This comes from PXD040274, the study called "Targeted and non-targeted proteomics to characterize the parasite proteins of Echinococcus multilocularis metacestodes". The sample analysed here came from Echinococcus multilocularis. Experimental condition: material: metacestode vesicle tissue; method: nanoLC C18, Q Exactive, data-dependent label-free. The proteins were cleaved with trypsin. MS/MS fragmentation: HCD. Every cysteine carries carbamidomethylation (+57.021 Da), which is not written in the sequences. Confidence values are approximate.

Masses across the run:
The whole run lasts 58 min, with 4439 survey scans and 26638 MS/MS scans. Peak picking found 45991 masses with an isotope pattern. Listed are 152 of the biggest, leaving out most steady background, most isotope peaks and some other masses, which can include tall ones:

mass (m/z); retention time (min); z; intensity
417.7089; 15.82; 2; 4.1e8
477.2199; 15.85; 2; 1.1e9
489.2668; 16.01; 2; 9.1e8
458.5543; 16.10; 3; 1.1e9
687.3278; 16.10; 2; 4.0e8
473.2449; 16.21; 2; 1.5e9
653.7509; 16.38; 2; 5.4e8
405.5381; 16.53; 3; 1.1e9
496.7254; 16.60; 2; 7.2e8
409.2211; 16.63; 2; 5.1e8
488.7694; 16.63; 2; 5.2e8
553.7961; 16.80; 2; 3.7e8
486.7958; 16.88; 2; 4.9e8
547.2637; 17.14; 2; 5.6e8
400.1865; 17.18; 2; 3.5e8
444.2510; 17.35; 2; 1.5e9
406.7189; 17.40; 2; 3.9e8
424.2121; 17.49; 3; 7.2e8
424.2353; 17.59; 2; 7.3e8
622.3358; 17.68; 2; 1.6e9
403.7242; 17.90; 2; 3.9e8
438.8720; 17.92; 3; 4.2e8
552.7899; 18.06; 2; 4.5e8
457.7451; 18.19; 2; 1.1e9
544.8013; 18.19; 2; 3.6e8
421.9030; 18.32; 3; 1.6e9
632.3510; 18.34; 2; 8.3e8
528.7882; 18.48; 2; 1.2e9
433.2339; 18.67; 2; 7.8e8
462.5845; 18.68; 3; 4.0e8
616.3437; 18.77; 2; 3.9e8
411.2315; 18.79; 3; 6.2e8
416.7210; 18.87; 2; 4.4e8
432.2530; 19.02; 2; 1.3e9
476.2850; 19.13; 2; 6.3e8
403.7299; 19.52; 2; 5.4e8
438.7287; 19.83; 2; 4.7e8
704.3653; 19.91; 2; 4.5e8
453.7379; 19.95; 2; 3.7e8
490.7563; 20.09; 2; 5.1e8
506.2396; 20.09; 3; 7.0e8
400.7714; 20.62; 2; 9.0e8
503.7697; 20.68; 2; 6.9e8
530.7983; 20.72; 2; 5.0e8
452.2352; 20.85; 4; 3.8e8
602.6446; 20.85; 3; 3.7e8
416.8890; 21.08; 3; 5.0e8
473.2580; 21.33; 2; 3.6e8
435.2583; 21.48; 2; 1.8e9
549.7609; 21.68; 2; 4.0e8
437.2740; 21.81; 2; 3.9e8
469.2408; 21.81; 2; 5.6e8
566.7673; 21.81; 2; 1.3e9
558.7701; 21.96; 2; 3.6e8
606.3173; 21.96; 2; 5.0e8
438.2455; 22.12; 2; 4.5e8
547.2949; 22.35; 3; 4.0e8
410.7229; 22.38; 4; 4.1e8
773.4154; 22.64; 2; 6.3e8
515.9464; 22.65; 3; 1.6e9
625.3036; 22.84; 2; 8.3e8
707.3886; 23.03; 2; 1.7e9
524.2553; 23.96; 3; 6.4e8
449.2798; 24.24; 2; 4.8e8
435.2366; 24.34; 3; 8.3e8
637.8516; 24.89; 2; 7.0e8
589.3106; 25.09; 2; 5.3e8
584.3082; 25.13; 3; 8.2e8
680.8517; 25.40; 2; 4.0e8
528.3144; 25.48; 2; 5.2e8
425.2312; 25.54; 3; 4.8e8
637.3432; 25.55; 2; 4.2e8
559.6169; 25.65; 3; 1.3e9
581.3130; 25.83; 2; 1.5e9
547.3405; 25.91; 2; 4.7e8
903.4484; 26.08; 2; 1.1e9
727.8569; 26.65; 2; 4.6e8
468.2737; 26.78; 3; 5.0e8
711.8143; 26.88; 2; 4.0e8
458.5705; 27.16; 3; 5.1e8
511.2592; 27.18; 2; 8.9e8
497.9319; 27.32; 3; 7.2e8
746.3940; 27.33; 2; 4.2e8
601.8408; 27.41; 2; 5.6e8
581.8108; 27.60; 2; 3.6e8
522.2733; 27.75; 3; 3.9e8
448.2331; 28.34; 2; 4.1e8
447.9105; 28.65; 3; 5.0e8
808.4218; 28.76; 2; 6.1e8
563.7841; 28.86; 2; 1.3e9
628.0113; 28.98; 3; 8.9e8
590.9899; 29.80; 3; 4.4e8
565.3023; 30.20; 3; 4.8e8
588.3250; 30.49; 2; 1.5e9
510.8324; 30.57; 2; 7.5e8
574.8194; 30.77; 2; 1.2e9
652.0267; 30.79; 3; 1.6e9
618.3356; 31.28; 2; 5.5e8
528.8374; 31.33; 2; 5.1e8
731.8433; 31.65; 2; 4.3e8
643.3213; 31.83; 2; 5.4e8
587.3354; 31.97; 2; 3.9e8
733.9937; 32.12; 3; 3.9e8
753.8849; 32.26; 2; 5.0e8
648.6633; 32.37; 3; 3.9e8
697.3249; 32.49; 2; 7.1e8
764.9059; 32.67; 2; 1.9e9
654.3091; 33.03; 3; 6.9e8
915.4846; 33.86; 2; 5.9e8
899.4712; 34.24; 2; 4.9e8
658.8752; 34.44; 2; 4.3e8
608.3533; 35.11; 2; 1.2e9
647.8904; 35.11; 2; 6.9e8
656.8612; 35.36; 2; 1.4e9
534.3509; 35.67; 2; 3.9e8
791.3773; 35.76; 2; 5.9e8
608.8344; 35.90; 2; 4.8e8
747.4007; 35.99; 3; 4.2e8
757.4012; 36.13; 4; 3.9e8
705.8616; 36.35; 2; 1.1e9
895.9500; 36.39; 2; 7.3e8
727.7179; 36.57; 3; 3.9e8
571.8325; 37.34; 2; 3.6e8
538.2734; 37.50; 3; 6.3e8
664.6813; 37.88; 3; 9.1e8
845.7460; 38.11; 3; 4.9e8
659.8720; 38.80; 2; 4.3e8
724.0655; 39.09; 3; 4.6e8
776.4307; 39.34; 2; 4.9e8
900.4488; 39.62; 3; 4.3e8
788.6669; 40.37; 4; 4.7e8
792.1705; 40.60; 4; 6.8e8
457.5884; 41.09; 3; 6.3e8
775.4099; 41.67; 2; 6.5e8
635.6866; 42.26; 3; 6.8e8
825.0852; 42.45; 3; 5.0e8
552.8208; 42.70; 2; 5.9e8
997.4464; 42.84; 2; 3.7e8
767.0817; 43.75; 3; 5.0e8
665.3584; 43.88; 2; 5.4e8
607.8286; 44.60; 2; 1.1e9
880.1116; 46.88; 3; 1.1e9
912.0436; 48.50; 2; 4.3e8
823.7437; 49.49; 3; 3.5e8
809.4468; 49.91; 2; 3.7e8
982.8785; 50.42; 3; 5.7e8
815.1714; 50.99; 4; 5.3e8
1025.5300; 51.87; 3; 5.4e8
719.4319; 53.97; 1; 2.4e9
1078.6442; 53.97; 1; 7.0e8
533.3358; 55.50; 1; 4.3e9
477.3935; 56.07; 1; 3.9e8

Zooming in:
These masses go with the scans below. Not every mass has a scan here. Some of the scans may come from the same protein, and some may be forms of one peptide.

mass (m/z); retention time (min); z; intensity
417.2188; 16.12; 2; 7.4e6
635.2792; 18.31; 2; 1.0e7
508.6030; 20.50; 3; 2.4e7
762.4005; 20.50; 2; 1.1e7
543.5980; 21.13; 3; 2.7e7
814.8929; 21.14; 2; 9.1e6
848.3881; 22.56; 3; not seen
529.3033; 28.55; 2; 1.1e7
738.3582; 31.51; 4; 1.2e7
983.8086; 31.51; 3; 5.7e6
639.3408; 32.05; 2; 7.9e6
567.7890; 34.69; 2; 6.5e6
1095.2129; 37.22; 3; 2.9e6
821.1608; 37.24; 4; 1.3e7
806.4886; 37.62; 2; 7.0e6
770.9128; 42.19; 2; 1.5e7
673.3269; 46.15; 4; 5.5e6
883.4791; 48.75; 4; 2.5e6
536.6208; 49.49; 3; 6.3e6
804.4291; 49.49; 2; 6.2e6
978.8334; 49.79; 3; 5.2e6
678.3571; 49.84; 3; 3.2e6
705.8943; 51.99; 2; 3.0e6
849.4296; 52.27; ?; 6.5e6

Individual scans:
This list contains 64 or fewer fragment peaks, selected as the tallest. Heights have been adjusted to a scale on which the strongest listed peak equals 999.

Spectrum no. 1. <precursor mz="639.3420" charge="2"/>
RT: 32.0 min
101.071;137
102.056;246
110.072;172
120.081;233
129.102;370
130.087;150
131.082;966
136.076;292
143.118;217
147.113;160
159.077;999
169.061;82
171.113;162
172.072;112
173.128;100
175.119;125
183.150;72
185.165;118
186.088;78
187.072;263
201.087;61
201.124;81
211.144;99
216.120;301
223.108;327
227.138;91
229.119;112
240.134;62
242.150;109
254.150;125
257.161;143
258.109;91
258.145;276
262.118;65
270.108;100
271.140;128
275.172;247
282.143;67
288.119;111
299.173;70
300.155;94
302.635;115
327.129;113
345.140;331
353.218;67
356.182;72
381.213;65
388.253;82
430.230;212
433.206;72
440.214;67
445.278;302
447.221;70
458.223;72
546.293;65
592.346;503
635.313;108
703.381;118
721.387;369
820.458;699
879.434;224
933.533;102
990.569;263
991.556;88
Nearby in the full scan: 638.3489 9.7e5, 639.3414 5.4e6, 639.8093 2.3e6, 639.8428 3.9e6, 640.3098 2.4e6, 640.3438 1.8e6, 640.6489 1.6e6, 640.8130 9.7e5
Identified fragments:
147.11 → y(1)
275.17 → y(2)
388.25 → y(3)
445.28 → y(4)
592.35 → y(5)
721.39 → y(6)
820.46 → y(7)
933.53 → y(8)
990.57 → y(9)
159.08 → b(2)
288.12 → b(3)
345.14 → b(4)
458.22 → b(5)
129.10 → y(1)-H2O
130.09 → y(1)-NH3
257.16 → y(2)-H2O
258.15 → y(2)-NH3
703.38 → y(6)-H2O
270.11 → b(3)-H2O
327.13 → b(4)-H2O
440.21 → b(5)-H2O
131.08 → a(2)
430.23 → a(5)
143.12 → int GI-CO
169.06 → int EG-H2O
171.11 → int GI
187.07 → int EG
201.09 → int AE
201.12 → int VE-CO
229.12 → int VE
242.15 → int LQ
258.11 → int AEG
282.14 → int EGI-H2O
299.17 → int GLQ
300.16 → int EGI
433.21 → int VEFG
447.22 → int EFGL
101.07 → immonium Q
102.06 → immonium E
120.08 → immonium F
Suggested sequence: SAEGIVEFGLQK (high, 99%)
Protein: protein disulfide-isomerase (EmuJ_001002700, A0A068YG56)

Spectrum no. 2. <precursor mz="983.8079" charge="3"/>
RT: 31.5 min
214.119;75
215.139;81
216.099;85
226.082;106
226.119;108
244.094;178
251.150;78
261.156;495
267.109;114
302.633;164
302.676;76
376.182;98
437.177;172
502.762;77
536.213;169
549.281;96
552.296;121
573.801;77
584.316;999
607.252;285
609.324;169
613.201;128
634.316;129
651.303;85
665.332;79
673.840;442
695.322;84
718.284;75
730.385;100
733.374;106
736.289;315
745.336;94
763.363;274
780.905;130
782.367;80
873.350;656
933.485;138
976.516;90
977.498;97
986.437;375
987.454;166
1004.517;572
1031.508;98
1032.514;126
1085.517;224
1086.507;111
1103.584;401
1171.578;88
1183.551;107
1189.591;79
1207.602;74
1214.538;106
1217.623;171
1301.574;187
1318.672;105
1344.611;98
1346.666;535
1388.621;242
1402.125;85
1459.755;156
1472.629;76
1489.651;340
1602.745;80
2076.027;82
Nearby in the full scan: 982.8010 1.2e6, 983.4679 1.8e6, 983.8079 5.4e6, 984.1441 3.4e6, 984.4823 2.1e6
Identified fragments:
261.16 → y(2)
376.18 → y(3)
536.21 → y(4)
607.25 → y(5)
736.29 → y(6)
873.35 → y(7)
437.18 → y(7)^2+
986.44 → y(8)
1085.52 → y(9)
1214.54 → y(10)
1301.57 → y(11)
651.30 → y(11)^2+
1388.62 → y(12)
1489.65 → y(13)
745.34 → y(13)^2+
1602.75 → y(14)
584.32 → b(5)
1004.52 → b(9)
502.76 → b(9)^2+
1103.58 → b(10)
552.30 → b(10)^2+
1217.62 → b(11)
609.32 → b(11)^2+
1346.67 → b(12)
673.84 → b(12)^2+
1459.76 → b(13)
730.39 → b(13)^2+
780.91 → b(14)^2+
1171.58 → b(21)^2+
718.28 → y(6)-H2O
1472.63 → y(13)-NH3
665.33 → b(12)-NH3^2+
976.52 → a(9)
1318.67 → a(12)
214.12 → int VN
215.14 → int IT
216.10 → int NE-CO
226.08 → int NE-H2O
244.09 → int NE
251.15 → int LH
267.11 → int HE
634.32 → int PPPEVN
Suggested sequence: AELNRPPPEVNEITSSEVLHEACDNK picked at isotope +1 (high, 99%)
Protein: protein disulfide-isomerase (EmuJ_001002700, A0A068YG56)

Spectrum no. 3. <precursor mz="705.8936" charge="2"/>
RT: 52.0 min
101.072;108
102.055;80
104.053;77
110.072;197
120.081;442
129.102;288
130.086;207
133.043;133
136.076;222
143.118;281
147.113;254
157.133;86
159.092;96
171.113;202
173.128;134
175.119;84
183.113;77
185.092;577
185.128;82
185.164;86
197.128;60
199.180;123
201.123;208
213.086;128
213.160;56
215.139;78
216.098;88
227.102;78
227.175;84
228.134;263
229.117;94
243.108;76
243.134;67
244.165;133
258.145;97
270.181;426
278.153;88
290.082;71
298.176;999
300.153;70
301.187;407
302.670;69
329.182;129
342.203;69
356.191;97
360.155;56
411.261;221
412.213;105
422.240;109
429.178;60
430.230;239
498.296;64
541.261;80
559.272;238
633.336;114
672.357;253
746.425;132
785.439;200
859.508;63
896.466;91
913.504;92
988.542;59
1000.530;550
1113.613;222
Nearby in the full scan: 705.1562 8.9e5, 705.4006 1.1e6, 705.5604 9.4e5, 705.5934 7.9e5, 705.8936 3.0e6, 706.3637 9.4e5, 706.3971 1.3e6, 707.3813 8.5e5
Identified fragments:
147.11 → y(1)
244.17 → y(2)
301.19 → y(3)
430.23 → y(4)
559.27 → y(5)
672.36 → y(6)
785.44 → y(7)
913.50 → y(8)
1000.53 → y(9)
1113.61 → y(10)
185.09 → b(2)
298.18 → b(3)
411.26 → b(4)
498.30 → b(5)
129.10 → y(1)-H2O
130.09 → y(1)-NH3
541.26 → y(5)-H2O
896.47 → y(8)-NH3
270.18 → a(3)
157.13 → int AL-CO
173.13 → int LS-CO
183.11 → int LS-H2O
185.13 → int AL
199.18 → int LL-CO
201.12 → int LS
215.14 → int LE-CO
216.10 → int SQ
227.18 → int LL
243.13 → int LE
329.18 → int LSQ
101.07 → immonium Q
102.06 → immonium E
Suggested sequence: (ac)-AALLSQLLEEGPK (high, 99%)
Protein: PIH1 domain-containing protein 1 (EmuJ_000425000, A0A068XX97)

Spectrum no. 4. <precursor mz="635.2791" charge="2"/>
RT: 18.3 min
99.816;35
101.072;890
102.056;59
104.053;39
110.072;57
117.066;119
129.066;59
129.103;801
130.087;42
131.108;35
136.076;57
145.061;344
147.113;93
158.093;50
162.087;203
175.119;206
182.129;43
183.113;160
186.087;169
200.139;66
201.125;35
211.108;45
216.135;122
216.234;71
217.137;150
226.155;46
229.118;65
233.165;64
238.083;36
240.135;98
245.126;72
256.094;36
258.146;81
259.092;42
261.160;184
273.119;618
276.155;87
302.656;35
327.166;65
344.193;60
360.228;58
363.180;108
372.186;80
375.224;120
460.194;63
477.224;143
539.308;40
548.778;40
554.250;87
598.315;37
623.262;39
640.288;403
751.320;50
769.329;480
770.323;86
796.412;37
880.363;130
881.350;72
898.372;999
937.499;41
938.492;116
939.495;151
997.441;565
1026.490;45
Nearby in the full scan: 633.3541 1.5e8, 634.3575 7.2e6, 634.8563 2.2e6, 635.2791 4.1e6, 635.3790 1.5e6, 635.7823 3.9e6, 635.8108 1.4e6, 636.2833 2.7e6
Identified fragments:
175.12 → y(1)
363.18 → y(3)
477.22 → y(4)
640.29 → y(5)
769.33 → y(6)
898.37 → y(7)
997.44 → y(8)
145.06 → b(2)
273.12 → b(3)
372.19 → b(4)
158.09 → y(1)-NH3
460.19 → y(4)-NH3
623.26 → y(5)-NH3
751.32 → y(6)-H2O
880.36 → y(7)-H2O
881.35 → y(7)-NH3
554.25 → y(9)-H2O^2+
256.09 → b(3)-NH3
117.07 → a(2)
245.13 → a(3)
344.19 → a(4)
186.09 → int GQ
201.13 → int VE-CO
211.11 → int VE-H2O
229.12 → int VE
259.09 → int EE
101.07 → immonium Q
102.06 → immonium E
104.05 → immonium M
136.08 → immonium Y
Suggested sequence: SGQVEEYNGMR (high, 99%)
Protein: protein disulfide-isomerase (EmuJ_001002700, A0A068YG56)

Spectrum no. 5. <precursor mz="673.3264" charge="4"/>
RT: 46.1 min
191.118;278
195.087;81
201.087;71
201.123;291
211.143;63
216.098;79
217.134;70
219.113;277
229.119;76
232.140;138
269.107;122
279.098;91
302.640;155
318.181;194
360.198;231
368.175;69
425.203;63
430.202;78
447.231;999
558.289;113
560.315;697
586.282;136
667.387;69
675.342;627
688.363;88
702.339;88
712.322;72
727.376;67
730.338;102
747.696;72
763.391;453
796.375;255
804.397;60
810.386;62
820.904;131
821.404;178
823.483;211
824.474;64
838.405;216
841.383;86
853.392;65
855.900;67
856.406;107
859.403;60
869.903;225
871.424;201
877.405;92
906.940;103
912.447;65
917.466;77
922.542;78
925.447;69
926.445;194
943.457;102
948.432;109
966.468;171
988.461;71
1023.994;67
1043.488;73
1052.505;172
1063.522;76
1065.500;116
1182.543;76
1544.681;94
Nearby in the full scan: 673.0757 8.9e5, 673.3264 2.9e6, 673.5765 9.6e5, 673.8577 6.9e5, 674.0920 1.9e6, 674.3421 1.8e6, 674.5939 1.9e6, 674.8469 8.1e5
Identified fragments:
232.14 → y(2)
360.20 → y(3)
447.23 → y(4)
560.32 → y(5)
675.34 → y(6)
838.41 → y(7)
763.39 → y(13)^2+
820.90 → y(14)^2+
871.42 → y(15)^2+
906.94 → y(16)^2+
1023.99 → y(18)^2+
1052.51 → y(19)^2+
747.70 → y(20)^3+
219.11 → b(2)
318.18 → b(3)
586.28 → b(5)
730.34 → b(7)
877.41 → b(8)
948.43 → b(9)
796.38 → b(15)^2+
869.90 → b(16)^2+
926.45 → b(17)^2+
1065.50 → b(19)^2+
430.20 → y(4)-NH3
1043.49 → y(19)-H2O^2+
712.32 → b(7)-H2O
859.40 → b(8)-H2O
191.12 → a(2)
558.29 → a(5)
702.34 → a(7)
195.09 → int HG
201.12 → int LS
216.10 → int SQ
229.12 → int DL
269.11 → int MH
279.10 → int YD
368.18 → int VMH
821.40 → y(14)^2+ iso1
Suggested sequence: FAVMHGSFATDGVRDFLYDLSQGR picked at isotope +1 (high, 99%)
Protein: protein disulfide-isomerase (EmuJ_001002700, A0A068YG56)

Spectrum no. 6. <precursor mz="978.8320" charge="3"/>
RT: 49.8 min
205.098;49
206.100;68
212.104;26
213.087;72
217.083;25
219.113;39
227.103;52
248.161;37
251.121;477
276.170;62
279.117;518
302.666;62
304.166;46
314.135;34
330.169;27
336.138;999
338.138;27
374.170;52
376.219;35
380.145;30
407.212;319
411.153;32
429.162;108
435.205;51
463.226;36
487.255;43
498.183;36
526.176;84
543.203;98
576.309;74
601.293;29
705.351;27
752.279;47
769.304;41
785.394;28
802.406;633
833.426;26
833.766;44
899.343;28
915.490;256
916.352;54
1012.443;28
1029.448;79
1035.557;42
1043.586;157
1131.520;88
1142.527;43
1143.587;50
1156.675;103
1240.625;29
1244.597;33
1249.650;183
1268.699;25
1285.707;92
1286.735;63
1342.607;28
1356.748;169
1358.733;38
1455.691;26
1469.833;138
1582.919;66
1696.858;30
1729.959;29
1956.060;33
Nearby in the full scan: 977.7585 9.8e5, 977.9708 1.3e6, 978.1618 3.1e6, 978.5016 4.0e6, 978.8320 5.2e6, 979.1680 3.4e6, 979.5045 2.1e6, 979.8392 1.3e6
Identified fragments:
463.23 → y(4)
576.31 → y(5)
705.35 → y(6)
802.41 → y(7)
915.49 → y(8)
1043.59 → y(9)
1156.68 → y(10)
1285.71 → y(11)
1356.75 → y(12)
1469.83 → y(13)
1582.92 → y(14)
1956.06 → y(17)
1035.56 → y(18)^2+
1143.59 → y(20)^2+
1249.65 → y(22)^2+
279.12 → b(2)
336.14 → b(3)
435.21 → b(4)
1268.70 → y(11)-NH3
1240.63 → y(22)-H2O^2+
251.12 → a(2)
407.21 → a(4)
205.10 → int FG
212.10 → int NP
213.09 → int PD
217.08 → int DT
227.10 → int PE
304.17 → int FGV
314.14 → int PDT
330.17 → int ELS
374.17 → int PEF
429.16 → int PDTD
487.26 → int PEFI
543.20 → int PDTDN
Suggested sequence: MFGVPDTDNPEFIIAELKLPELSNSR picked at isotope +2 (high, 99%)
Protein: PIH1 domain-containing protein 1 (EmuJ_000425000, A0A068XX97)

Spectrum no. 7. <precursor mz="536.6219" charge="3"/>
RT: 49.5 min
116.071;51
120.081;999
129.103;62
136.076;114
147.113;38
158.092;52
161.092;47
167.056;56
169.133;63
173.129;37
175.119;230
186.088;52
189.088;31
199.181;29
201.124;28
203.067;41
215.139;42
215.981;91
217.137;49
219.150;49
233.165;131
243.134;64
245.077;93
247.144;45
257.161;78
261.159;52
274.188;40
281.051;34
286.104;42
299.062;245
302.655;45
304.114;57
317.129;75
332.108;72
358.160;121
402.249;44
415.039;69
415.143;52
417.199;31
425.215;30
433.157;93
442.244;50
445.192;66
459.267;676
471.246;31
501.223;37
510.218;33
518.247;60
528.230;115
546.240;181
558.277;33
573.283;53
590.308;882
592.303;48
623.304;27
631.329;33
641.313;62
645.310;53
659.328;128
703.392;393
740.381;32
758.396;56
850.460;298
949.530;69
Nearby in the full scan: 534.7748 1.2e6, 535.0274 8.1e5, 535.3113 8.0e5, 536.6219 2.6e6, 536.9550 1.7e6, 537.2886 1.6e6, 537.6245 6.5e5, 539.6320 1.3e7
Identified fragments:
175.12 → y(1)
274.19 → y(2)
402.25 → y(3)
459.27 → y(4)
590.31 → y(5)
703.39 → y(6)
850.46 → y(7)
949.53 → y(8)
189.09 → b(2)
304.11 → b(3)
433.16 → b(4)
546.24 → b(5)
659.33 → b(6)
758.40 → b(7)
158.09 → y(1)-NH3
257.16 → y(2)-NH3
442.24 → y(4)-NH3
573.28 → y(5)-NH3
286.10 → b(3)-H2O
415.14 → b(4)-H2O
528.23 → b(5)-H2O
641.31 → b(6)-H2O
740.38 → b(7)-H2O
161.09 → a(2)
518.25 → a(5)
631.33 → a(6)
186.09 → int GQ
203.07 → int SD
215.14 → int EL-CO
219.15 → int VF-CO
233.17 → int FL-CO
243.13 → int EL
245.08 → int DE
247.14 → int VF
261.16 → int FL
317.13 → int MGQ
332.11 → int SDE
358.16 → int DEL
445.19 → int SDEL
471.25 → int DELI
120.08 → immonium F
Suggested sequence: TSDELIVFLMGQVR (high, 99%)
Protein: protein disulfide-isomerase (EmuJ_001002700, A0A068YG56)

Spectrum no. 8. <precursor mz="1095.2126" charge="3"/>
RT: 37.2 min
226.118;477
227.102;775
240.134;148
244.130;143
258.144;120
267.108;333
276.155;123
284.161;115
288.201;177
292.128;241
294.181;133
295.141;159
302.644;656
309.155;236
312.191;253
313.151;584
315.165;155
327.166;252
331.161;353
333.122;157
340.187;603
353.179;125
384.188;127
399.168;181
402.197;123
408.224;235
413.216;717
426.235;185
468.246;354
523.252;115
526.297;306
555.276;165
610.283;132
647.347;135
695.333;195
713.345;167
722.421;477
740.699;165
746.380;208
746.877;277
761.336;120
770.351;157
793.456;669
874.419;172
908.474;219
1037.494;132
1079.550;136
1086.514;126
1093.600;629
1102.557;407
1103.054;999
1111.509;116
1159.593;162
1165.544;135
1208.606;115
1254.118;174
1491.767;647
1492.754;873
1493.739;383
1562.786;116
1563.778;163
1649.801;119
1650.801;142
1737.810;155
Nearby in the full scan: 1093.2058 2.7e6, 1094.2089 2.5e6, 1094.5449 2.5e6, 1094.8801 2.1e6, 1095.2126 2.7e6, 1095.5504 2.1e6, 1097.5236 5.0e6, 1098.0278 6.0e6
Identified fragments:
276.16 → y(2)
413.22 → y(3)
526.30 → y(4)
722.42 → y(6)
793.46 → y(7)
908.47 → y(8)
1093.60 → y(10)
1208.61 → y(11)
1491.77 → y(13)
746.38 → y(13)^2+
1562.79 → y(14)
1649.80 → y(15)
1102.56 → y(20)^2+
244.13 → b(3)
331.16 → b(4)
258.14 → y(2)-H2O
226.12 → b(3)-H2O
313.15 → b(4)-H2O
426.24 → b(5)-H2O
294.18 → int TLP-H2O
312.19 → int TLP
315.17 → int SLN
333.12 → int NSM
340.19 → int LPE
399.17 → int PWD
402.20 → int SLNS
468.25 → int PEIQ
555.28 → int PEIQS
746.88 → y(13)^2+ iso1
1103.05 → y(20)^2+ iso1
1563.78 → y(14) iso1
1650.80 → y(15) iso1
Suggested sequence: GSVSLNSMSTLPEIQSSAPWDGKDAPVIHEK picked at isotope +3 (medium, 80%); or GSVSLN(deam)SMSTLPEIQSSAPWDGKDAPVIHEK picked at isotope +2 (very low, 5%)
The 1 Da shift has two readings: isotope or deamidation.
Protein: protein disulfide-isomerase (EmuJ_001002700, A0A068YG56)

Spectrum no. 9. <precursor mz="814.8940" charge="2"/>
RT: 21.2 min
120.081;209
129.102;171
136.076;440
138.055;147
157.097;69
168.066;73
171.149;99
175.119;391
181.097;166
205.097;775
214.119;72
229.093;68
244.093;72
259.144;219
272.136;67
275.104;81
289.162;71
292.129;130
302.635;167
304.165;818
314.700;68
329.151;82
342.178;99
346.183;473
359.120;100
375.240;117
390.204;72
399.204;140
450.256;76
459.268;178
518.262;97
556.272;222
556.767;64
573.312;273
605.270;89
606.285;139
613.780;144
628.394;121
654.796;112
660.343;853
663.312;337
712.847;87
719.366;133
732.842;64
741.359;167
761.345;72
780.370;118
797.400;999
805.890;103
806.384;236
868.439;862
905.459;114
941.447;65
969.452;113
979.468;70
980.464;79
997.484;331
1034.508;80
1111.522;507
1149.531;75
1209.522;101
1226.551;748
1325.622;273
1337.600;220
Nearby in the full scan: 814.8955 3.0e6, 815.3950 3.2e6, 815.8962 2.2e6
Identified fragments:
175.12 → y(1)
289.16 → y(2)
346.18 → y(3)
459.27 → y(4)
573.31 → y(5)
660.34 → y(6)
797.40 → y(7)
399.20 → y(7)^2+
868.44 → y(8)
997.48 → y(9)
1111.52 → y(10)
556.27 → y(10)^2+
1226.55 → y(11)
613.78 → y(11)^2+
1325.62 → y(12)
663.31 → y(12)^2+
712.85 → y(13)^2+
741.36 → y(14)^2+
205.10 → b(2)
304.17 → b(3)
518.26 → b(5)
761.35 → b(7)
969.45 → b(9)
272.14 → y(2)-NH3
780.37 → y(7)-NH3
979.47 → y(9)-H2O
980.46 → y(9)-NH3
1209.52 → y(11)-NH3
605.27 → y(11)-NH3^2+
654.80 → y(12)-NH3^2+
732.84 → y(14)-NH3^2+
941.45 → a(9)
805.89 → prec-H2O^2+
806.38 → prec-NH3^2+
129.10 → int GV-CO
157.10 → int GV
244.09 → int NE
359.12 → int DNE
120.08 → immonium F
Suggested sequence: FGVVDNEAHSNIGNR (high, 99%)
Protein: protein disulfide-isomerase (EmuJ_001002700, A0A068YG56)

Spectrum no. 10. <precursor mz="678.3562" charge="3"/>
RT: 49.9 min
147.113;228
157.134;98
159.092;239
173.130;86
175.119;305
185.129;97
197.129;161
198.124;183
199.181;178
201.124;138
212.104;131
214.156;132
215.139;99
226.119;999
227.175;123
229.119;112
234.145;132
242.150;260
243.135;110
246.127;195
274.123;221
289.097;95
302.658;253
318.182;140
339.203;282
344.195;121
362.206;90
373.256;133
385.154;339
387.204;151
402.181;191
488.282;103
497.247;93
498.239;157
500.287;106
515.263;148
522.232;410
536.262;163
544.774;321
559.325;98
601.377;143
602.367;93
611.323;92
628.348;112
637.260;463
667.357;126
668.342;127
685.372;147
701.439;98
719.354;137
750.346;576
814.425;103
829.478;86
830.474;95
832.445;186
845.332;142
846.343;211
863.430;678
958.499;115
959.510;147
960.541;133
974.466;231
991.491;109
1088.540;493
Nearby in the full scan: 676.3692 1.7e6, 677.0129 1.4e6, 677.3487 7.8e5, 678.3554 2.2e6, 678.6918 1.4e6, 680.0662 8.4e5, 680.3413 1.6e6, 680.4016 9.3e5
Identified fragments:
147.11 → y(1)
234.15 → y(2)
362.21 → y(3)
522.23 → y(4)
637.26 → y(5)
750.35 → y(6)
863.43 → y(7)
991.49 → y(8)
1088.54 → y(9)
544.77 → y(9)^2+
242.15 → b(2)
402.18 → b(3)
515.26 → b(4)
628.35 → b(5)
685.37 → b(6)
832.45 → b(7)
344.20 → y(3)-H2O
974.47 → y(8)-NH3
536.26 → y(9)-NH3^2+
385.15 → b(3)-NH3
498.24 → b(4)-NH3
611.32 → b(5)-NH3
667.36 → b(6)-H2O
668.34 → b(6)-NH3
814.43 → b(7)-H2O
214.16 → a(2)
198.12 → int PQ-CO
199.18 → int II-CO
201.12 → int LD-CO
226.12 → int PQ
227.18 → int II
229.12 → int LD
246.13 → int LC-CO
274.12 → int LC
289.10 → int CQ
318.18 → int IGF
339.20 → int LPQ
387.20 → int LCI
500.29 → int LCII
Suggested sequence: QLCIIGFLPQLLDCQSK (high, 99%)
Protein: protein disulfide-isomerase (EmuJ_001002700, A0A068YG56)

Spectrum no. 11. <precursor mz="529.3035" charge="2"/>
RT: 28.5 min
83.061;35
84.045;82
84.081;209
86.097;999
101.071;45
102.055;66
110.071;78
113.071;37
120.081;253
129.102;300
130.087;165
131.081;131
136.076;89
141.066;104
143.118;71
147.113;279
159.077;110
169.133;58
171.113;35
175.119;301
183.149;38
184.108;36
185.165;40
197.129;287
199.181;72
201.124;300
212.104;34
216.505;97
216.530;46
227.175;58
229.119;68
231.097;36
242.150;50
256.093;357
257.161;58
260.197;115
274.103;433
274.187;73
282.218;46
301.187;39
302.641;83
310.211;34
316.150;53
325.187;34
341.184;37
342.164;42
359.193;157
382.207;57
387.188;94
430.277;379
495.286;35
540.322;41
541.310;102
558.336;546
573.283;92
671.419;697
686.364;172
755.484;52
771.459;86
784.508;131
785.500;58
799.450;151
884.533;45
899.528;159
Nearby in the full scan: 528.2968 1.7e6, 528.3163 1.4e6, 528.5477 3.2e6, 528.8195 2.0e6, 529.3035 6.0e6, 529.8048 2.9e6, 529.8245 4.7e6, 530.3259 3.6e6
Identified fragments:
175.12 → y(1)
274.19 → y(2)
430.28 → y(4)
558.34 → y(5)
671.42 → y(6)
784.51 → y(7)
899.53 → y(8)
159.08 → b(2)
274.10 → b(3)
387.19 → b(4)
257.16 → y(2)-NH3
541.31 → y(5)-NH3
141.07 → b(2)-H2O
256.09 → b(3)-H2O
131.08 → a(2)
359.19 → a(4)
199.18 → int IL-CO
201.12 → int DI-CO
227.18 → int IL
229.12 → int DI
242.15 → int LQ
316.15 → int SDI
84.05 → immonium Q-NH3
86.10 → immonium L/I
101.07 → immonium Q
Suggested sequence: ASDILQGVVR (high, 99%)
Protein: protein disulfide-isomerase (EmuJ_001002700, A0A068YG56)

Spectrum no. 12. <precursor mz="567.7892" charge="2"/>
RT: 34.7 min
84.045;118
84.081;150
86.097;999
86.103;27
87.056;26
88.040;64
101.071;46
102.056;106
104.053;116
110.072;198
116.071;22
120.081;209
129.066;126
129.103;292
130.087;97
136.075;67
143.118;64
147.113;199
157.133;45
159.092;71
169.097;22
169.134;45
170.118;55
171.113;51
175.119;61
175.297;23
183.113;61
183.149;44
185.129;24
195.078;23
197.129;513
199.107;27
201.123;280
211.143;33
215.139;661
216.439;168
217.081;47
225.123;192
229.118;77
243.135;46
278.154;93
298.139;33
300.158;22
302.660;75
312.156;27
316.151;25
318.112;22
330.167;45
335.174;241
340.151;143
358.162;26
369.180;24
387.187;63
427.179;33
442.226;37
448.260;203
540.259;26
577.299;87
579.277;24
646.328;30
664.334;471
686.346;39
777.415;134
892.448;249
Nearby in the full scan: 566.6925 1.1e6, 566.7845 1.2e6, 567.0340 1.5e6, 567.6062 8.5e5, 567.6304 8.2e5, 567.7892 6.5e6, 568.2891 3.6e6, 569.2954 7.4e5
Identified fragments:
147.11 → y(1)
278.15 → y(2)
335.17 → y(3)
448.26 → y(4)
577.30 → y(5)
664.33 → y(6)
777.42 → y(7)
892.45 → y(8)
243.14 → b(2)
358.16 → b(3)
129.10 → y(1)-H2O
130.09 → y(1)-NH3
646.33 → y(6)-H2O
225.12 → b(2)-H2O
340.15 → b(3)-H2O
540.26 → b(5)-H2O
102.06 → a(1)
215.14 → a(2)
330.17 → a(3)
143.12 → int LG-CO
171.11 → int LG
183.11 → int LS-H2O
201.12 → int LS
217.08 → int SE
229.12 → int ID
298.14 → int DLS-H2O
300.16 → int ELG
316.15 → int DLS
387.19 → int SELG
84.05 → immonium E-H2O
84.08 → immonium K-NH3
86.10 → immonium L/I
88.04 → immonium D
104.05 → immonium M
Suggested sequence: EIDLSELGMK (high, 99%)
Protein: protein disulfide-isomerase (EmuJ_001002700, A0A068YG56)

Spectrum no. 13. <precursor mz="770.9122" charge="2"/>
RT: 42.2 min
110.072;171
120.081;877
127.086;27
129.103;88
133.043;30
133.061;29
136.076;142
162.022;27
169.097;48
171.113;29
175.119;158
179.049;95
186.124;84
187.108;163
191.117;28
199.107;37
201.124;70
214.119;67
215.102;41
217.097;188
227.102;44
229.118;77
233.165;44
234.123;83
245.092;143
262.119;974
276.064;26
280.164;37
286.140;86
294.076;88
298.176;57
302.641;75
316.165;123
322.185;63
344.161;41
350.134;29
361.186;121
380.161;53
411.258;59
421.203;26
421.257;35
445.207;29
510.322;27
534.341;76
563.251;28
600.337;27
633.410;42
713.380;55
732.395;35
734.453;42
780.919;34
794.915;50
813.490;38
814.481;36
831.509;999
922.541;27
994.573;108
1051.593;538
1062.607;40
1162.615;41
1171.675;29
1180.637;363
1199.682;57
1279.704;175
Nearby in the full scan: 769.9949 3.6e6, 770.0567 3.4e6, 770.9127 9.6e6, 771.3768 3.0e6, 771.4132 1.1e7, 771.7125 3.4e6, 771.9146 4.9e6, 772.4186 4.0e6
Identified fragments:
175.12 → y(1)
322.19 → y(2)
421.26 → y(3)
534.34 → y(4)
633.41 → y(5)
734.45 → y(6)
831.51 → y(7)
994.57 → y(8)
1051.59 → y(9)
1180.64 → y(10)
1279.70 → y(11)
262.12 → b(2)
361.19 → b(3)
814.48 → y(7)-NH3
1162.62 → y(10)-H2O
245.09 → b(2)-NH3
344.16 → b(3)-NH3
234.12 → a(2)
171.11 → int PT-CO
186.12 → int NV-CO
199.11 → int PT
201.12 → int TV
214.12 → int NV
229.12 → int VE
280.16 → int PTV-H2O
286.14 → int VEG
298.18 → int PTV
350.13 → int EGY
411.26 → int PTVL
120.08 → immonium F
136.08 → immonium Y
Suggested sequence: FNVEGYPTVLVFR (high, 99%)
Protein: protein disulfide-isomerase (EmuJ_001002700, A0A068YG56)

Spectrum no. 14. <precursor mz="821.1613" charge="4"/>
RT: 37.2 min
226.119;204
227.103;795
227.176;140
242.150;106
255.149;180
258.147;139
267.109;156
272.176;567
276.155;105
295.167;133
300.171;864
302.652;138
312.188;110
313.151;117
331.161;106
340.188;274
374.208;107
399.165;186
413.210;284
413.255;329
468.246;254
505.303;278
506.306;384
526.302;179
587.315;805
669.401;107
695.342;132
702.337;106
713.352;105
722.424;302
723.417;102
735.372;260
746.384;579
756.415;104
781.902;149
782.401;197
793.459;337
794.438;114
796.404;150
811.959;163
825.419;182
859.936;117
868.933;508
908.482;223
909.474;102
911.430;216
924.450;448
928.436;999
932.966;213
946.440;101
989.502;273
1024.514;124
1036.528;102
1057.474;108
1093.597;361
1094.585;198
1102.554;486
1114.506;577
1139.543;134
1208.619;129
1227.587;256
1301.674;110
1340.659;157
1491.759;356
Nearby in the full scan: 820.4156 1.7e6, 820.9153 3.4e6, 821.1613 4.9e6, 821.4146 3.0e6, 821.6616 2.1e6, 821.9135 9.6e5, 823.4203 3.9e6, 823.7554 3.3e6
Identified fragments:
276.16 → y(2)
413.21 → y(3)
526.30 → y(4)
722.42 → y(6)
793.46 → y(7)
908.48 → y(8)
1093.60 → y(10)
1208.62 → y(11)
1491.76 → y(13)
746.38 → y(13)^2+
781.90 → y(14)^2+
825.42 → y(15)^2+
868.93 → y(16)^2+
932.97 → y(17)^2+
989.50 → y(18)^2+
1102.55 → y(20)^2+
735.37 → y(20)^3+
331.16 → b(4)
258.15 → y(2)-H2O
859.94 → y(16)-H2O^2+
924.45 → y(17)-NH3^2+
226.12 → b(3)-H2O
313.15 → b(4)-H2O
340.19 → int LPE
399.17 → int PWD
468.25 → int PEIQ
782.40 → y(14)^2+ iso1
Suggested sequence: GSVSLNSMSTLPEIQSSAPWDGKDAPVIHEK picked at isotope +1 (high, 98%)
Protein: protein disulfide-isomerase (EmuJ_001002700, A0A068YG56)

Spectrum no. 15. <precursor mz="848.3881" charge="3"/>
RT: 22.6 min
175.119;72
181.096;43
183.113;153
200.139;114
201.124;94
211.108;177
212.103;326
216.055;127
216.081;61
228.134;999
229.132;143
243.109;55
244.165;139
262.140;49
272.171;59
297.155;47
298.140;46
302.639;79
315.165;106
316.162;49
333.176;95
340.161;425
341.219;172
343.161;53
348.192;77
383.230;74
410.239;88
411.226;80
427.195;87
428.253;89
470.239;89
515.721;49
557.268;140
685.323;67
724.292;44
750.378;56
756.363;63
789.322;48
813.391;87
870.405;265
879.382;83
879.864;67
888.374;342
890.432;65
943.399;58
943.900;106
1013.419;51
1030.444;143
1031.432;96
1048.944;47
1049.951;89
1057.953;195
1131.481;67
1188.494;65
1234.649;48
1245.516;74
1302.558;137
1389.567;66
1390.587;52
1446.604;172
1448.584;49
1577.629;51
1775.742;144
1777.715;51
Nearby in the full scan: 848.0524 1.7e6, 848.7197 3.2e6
Identified fragments:
262.14 → y(2)
333.18 → y(3)
470.24 → y(4)
557.27 → y(5)
685.32 → y(6)
343.16 → y(6)^2+
756.36 → y(7)
813.39 → y(8)
870.41 → y(9)
1030.44 → y(10)
515.72 → y(10)^2+
1131.48 → y(11)
1188.49 → y(12)
1245.52 → y(13)
1302.56 → y(14)
1389.57 → y(15)
1446.60 → y(16)
1577.63 → y(17)
789.32 → y(17)^2+
1775.74 → y(19)
888.37 → y(19)^2+
1057.95 → y(22)^2+
228.13 → b(2)
341.22 → b(3)
428.25 → b(4)
315.17 → y(3)-H2O
427.20 → y(9)-NH3^2+
1013.42 → y(10)-NH3
879.38 → y(19)-H2O^2+
879.86 → y(19)-NH3^2+
943.40 → y(20)-H2O^2+
943.90 → y(20)-NH3^2+
1048.94 → y(22)-H2O^2+
211.11 → b(2)-NH3
410.24 → b(4)-H2O
411.23 → b(4)-NH3
750.38 → b(7)-NH3
200.14 → a(2)
183.11 → int LS-H2O
201.12 → int LS
212.10 → int PN
243.11 → int NQ
340.16 → int PNQ
Suggested sequence: LNLSPNQPTMGSGGGTCGGAQSHADK picked at isotope +1 (high, 99%)
Protein: protein disulfide-isomerase (EmuJ_001002700, A0A068YG56)

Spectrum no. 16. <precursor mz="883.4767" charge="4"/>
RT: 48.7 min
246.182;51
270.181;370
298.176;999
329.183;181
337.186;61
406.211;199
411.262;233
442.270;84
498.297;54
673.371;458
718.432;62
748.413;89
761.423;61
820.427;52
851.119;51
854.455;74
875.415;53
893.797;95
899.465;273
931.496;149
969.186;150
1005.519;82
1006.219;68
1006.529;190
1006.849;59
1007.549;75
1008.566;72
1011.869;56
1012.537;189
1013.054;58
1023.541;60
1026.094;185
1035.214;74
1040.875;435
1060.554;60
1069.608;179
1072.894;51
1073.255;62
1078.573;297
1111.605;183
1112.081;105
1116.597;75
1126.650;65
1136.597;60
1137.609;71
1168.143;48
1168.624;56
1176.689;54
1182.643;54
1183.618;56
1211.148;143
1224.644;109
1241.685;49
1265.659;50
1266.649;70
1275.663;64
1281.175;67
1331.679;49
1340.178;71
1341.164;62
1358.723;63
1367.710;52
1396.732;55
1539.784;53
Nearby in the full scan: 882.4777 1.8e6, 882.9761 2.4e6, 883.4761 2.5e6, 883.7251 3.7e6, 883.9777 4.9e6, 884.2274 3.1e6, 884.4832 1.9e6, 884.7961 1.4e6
Compared with scan 3, this peptide measures about 2120.11 Da heavier. The peaks in common include that scan's b(3), b(4) and b(5).
Identified fragments:
246.18 → y(2)
406.21 → y(3)
673.37 → y(6)
337.19 → y(6)^2+
899.47 → y(8)
1111.61 → y(10)
748.41 → y(13)^2+
854.46 → y(15)^2+
1012.54 → y(18)^2+
1182.64 → y(21)^2+
1211.15 → y(22)^2+
1275.66 → y(23)^2+
1340.18 → y(24)^2+
893.80 → y(24)^3+
1396.73 → y(25)^2+
931.50 → y(25)^3+
969.19 → y(26)^3+
1011.87 → y(27)^3+
1040.88 → y(28)^3+
1078.57 → y(29)^3+
298.18 → b(3)
411.26 → b(4)
498.30 → b(5)
1266.65 → y(23)-H2O^2+
1331.68 → y(24)-NH3^2+
270.18 → a(3)
329.18 → int LSQ
Suggested sequence: (ac)-AALLSQLLEEGPKDTSKPDRLDIVPEPGICVK (high, 99%)
Protein: PIH1 domain-containing protein 1 (EmuJ_000425000, A0A068XX97)

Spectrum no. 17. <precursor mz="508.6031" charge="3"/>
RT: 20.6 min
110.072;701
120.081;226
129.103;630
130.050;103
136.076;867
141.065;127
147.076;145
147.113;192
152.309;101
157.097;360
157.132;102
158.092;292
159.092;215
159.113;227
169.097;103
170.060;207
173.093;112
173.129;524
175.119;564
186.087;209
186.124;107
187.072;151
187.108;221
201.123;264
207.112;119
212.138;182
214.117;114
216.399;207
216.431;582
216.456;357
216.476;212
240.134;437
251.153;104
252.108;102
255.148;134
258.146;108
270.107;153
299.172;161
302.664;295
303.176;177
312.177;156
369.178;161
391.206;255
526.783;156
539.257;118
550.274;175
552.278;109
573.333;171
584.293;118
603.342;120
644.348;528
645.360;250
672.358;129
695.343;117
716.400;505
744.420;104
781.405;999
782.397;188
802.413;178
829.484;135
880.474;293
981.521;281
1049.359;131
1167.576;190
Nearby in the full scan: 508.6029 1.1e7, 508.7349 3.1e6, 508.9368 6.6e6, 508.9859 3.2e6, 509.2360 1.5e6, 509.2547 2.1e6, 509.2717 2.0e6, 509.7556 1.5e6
Identified fragments:
175.12 → y(1)
303.18 → y(3)
644.35 → y(6)
781.41 → y(7)
391.21 → y(7)^2+
880.47 → y(8)
981.52 → y(9)
526.78 → y(10)^2+
1167.58 → y(11)
584.29 → y(11)^2+
157.10 → b(2)
258.15 → b(3)
158.09 → y(1)-NH3
240.13 → b(3)-H2O
129.10 → a(2)
299.17 → int NLA
110.07 → immonium H
Suggested sequence: VGTVDATVHNNLAGR (high, 99%)
Protein: protein disulfide-isomerase (EmuJ_001002700, A0A068YG56)

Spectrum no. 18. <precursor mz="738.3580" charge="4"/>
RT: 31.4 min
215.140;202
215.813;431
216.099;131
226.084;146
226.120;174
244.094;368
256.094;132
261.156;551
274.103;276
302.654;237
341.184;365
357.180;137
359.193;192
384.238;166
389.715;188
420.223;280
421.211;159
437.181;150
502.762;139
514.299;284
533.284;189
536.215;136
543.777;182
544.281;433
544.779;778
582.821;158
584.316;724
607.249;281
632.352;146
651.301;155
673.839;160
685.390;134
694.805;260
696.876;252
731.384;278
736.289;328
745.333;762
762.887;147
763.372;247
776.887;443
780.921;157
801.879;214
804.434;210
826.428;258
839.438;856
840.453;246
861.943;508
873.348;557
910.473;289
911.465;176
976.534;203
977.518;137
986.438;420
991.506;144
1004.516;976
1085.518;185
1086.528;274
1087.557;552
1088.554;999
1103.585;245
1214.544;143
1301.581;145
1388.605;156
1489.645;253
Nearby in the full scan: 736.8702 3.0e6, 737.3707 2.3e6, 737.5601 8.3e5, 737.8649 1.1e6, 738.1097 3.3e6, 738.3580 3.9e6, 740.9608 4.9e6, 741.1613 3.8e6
Identified fragments:
261.16 → y(2)
536.22 → y(4)
607.25 → y(5)
736.29 → y(6)
873.35 → y(7)
437.18 → y(7)^2+
986.44 → y(8)
1085.52 → y(9)
1214.54 → y(10)
1301.58 → y(11)
651.30 → y(11)^2+
1388.61 → y(12)
694.81 → y(12)^2+
1489.65 → y(13)
745.33 → y(13)^2+
801.88 → y(14)^2+
584.32 → b(5)
341.18 → b(6)^2+
389.72 → b(7)^2+
1004.52 → b(9)
502.76 → b(9)^2+
1103.59 → b(10)
673.84 → b(12)^2+
543.78 → b(10)-NH3^2+
357.18 → int ELN
384.24 → int LNR
421.21 → int PPPE
544.28 → b(10)-NH3^2+ iso1
544.78 → b(10)-NH3^2+ iso2
1086.53 → y(9) iso1
Suggested sequence: AELNRPPPEVNEITSSEVLHEACDNK picked at isotope +2 (high, 99%)
Protein: protein disulfide-isomerase (EmuJ_001002700, A0A068YG56)

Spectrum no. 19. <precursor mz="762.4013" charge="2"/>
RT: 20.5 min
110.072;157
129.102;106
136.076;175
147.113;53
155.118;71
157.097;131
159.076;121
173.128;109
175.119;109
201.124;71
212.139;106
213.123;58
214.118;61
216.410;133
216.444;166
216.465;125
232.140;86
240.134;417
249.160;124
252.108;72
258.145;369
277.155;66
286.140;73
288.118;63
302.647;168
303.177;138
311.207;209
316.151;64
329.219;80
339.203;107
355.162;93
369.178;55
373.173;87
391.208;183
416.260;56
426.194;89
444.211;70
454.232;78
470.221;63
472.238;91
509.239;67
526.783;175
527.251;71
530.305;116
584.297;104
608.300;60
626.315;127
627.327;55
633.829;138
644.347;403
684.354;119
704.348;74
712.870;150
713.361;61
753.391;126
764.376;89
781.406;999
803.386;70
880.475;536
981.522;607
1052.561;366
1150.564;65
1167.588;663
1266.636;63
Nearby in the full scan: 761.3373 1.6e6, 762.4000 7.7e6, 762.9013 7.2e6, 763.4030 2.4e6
The same neutral mass as scan 17, in a different charge state and at about the same time. The peaks in common include scan 17's y(6), y(7), y(7)^2+, y(8), y(9), y(10)^2+, y(11) and y(11)^2+.
Identified fragments:
175.12 → y(1)
232.14 → y(2)
303.18 → y(3)
416.26 → y(4)
530.31 → y(5)
644.35 → y(6)
781.41 → y(7)
391.21 → y(7)^2+
880.48 → y(8)
981.52 → y(9)
1052.56 → y(10)
526.78 → y(10)^2+
1167.59 → y(11)
584.30 → y(11)^2+
633.83 → y(12)^2+
684.35 → y(13)^2+
712.87 → y(14)^2+
157.10 → b(2)
258.15 → b(3)
472.24 → b(5)
627.33 → y(6)-NH3
764.38 → y(7)-NH3
1150.56 → y(11)-NH3
704.35 → y(14)-NH3^2+
240.13 → b(3)-H2O
339.20 → b(4)-H2O
454.23 → b(5)-H2O
626.32 → b(7)-H2O
129.10 → a(2)
753.39 → prec-H2O^2+
159.08 → int GT
173.13 → int TV-CO
201.12 → int TV
252.11 → int HN
286.14 → int VDA
288.12 → int DAT
316.15 → int TVD
373.17 → int GTVD
110.07 → immonium H
Suggested sequence: VGTVDATVHNNLAGR (high, 99%)
Protein: protein disulfide-isomerase (EmuJ_001002700, A0A068YG56)

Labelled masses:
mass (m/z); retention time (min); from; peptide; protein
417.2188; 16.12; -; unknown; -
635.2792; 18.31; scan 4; SGQVEEYNGMR; protein disulfide-isomerase (A0A068YG56)
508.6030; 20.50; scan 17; VGTVDATVHNNLAGR; protein disulfide-isomerase (A0A068YG56)
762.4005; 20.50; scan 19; VGTVDATVHNNLAGR; protein disulfide-isomerase (A0A068YG56)
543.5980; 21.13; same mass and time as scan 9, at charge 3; FGVVDNEAHSNIGNR; protein disulfide-isomerase (A0A068YG56)
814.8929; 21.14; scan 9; FGVVDNEAHSNIGNR; protein disulfide-isomerase (A0A068YG56)
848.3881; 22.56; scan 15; LNLSPNQPTMGSGGGTCGGAQSHADK picked at isotope +1; protein disulfide-isomerase (A0A068YG56)
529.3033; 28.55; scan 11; ASDILQGVVR; protein disulfide-isomerase (A0A068YG56)
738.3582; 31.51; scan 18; AELNRPPPEVNEITSSEVLHEACDNK picked at isotope +2; protein disulfide-isomerase (A0A068YG56)
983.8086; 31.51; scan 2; AELNRPPPEVNEITSSEVLHEACDNK picked at isotope +1; protein disulfide-isomerase (A0A068YG56)
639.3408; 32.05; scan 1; SAEGIVEFGLQK; protein disulfide-isomerase (A0A068YG56)
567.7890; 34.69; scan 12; EIDLSELGMK; protein disulfide-isomerase (A0A068YG56)
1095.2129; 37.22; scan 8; GSVSLNSMSTLPEIQSSAPWDGKDAPVIHEK picked at isotope +3 (uncertain); protein disulfide-isomerase (A0A068YG56)
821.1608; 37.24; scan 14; GSVSLNSMSTLPEIQSSAPWDGKDAPVIHEK picked at isotope +1; protein disulfide-isomerase (A0A068YG56)
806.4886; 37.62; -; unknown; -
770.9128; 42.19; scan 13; FNVEGYPTVLVFR; protein disulfide-isomerase (A0A068YG56)
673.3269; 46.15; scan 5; FAVMHGSFATDGVRDFLYDLSQGR picked at isotope +1; protein disulfide-isomerase (A0A068YG56)
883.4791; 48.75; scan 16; (ac)-AALLSQLLEEGPKDTSKPDRLDIVPEPGICVK; PIH1 domain-containing protein 1 (A0A068XX97)
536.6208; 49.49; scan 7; TSDELIVFLMGQVR; protein disulfide-isomerase (A0A068YG56)
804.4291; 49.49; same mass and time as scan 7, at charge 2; TSDELIVFLMGQVR; protein disulfide-isomerase (A0A068YG56)
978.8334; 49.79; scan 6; MFGVPDTDNPEFIIAELKLPELSNSR picked at isotope +2; PIH1 domain-containing protein 1 (A0A068XX97)
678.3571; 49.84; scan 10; QLCIIGFLPQLLDCQSK; protein disulfide-isomerase (A0A068YG56)
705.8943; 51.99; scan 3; (ac)-AALLSQLLEEGPK; PIH1 domain-containing protein 1 (A0A068XX97)
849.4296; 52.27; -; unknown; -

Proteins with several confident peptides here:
- Scans 1, 2, 4, 5, 7, 8, 9, 10, 11, 12, 13, 14, 15, 17, 18 and 19: 13 peptides of protein disulfide-isomerase (EmuJ_001002700, A0A068YG56). These scans cover residues 65-102, 118-131, 145-170, 232-246, 260-325 and 383-447 of its 482 residues.
- Scans 3, 6 and 16: 3 peptides of PIH1 domain-containing protein 1 (EmuJ_000425000, A0A068XX97). These scans cover residues 2-33 and 192-217 of its 275 residues.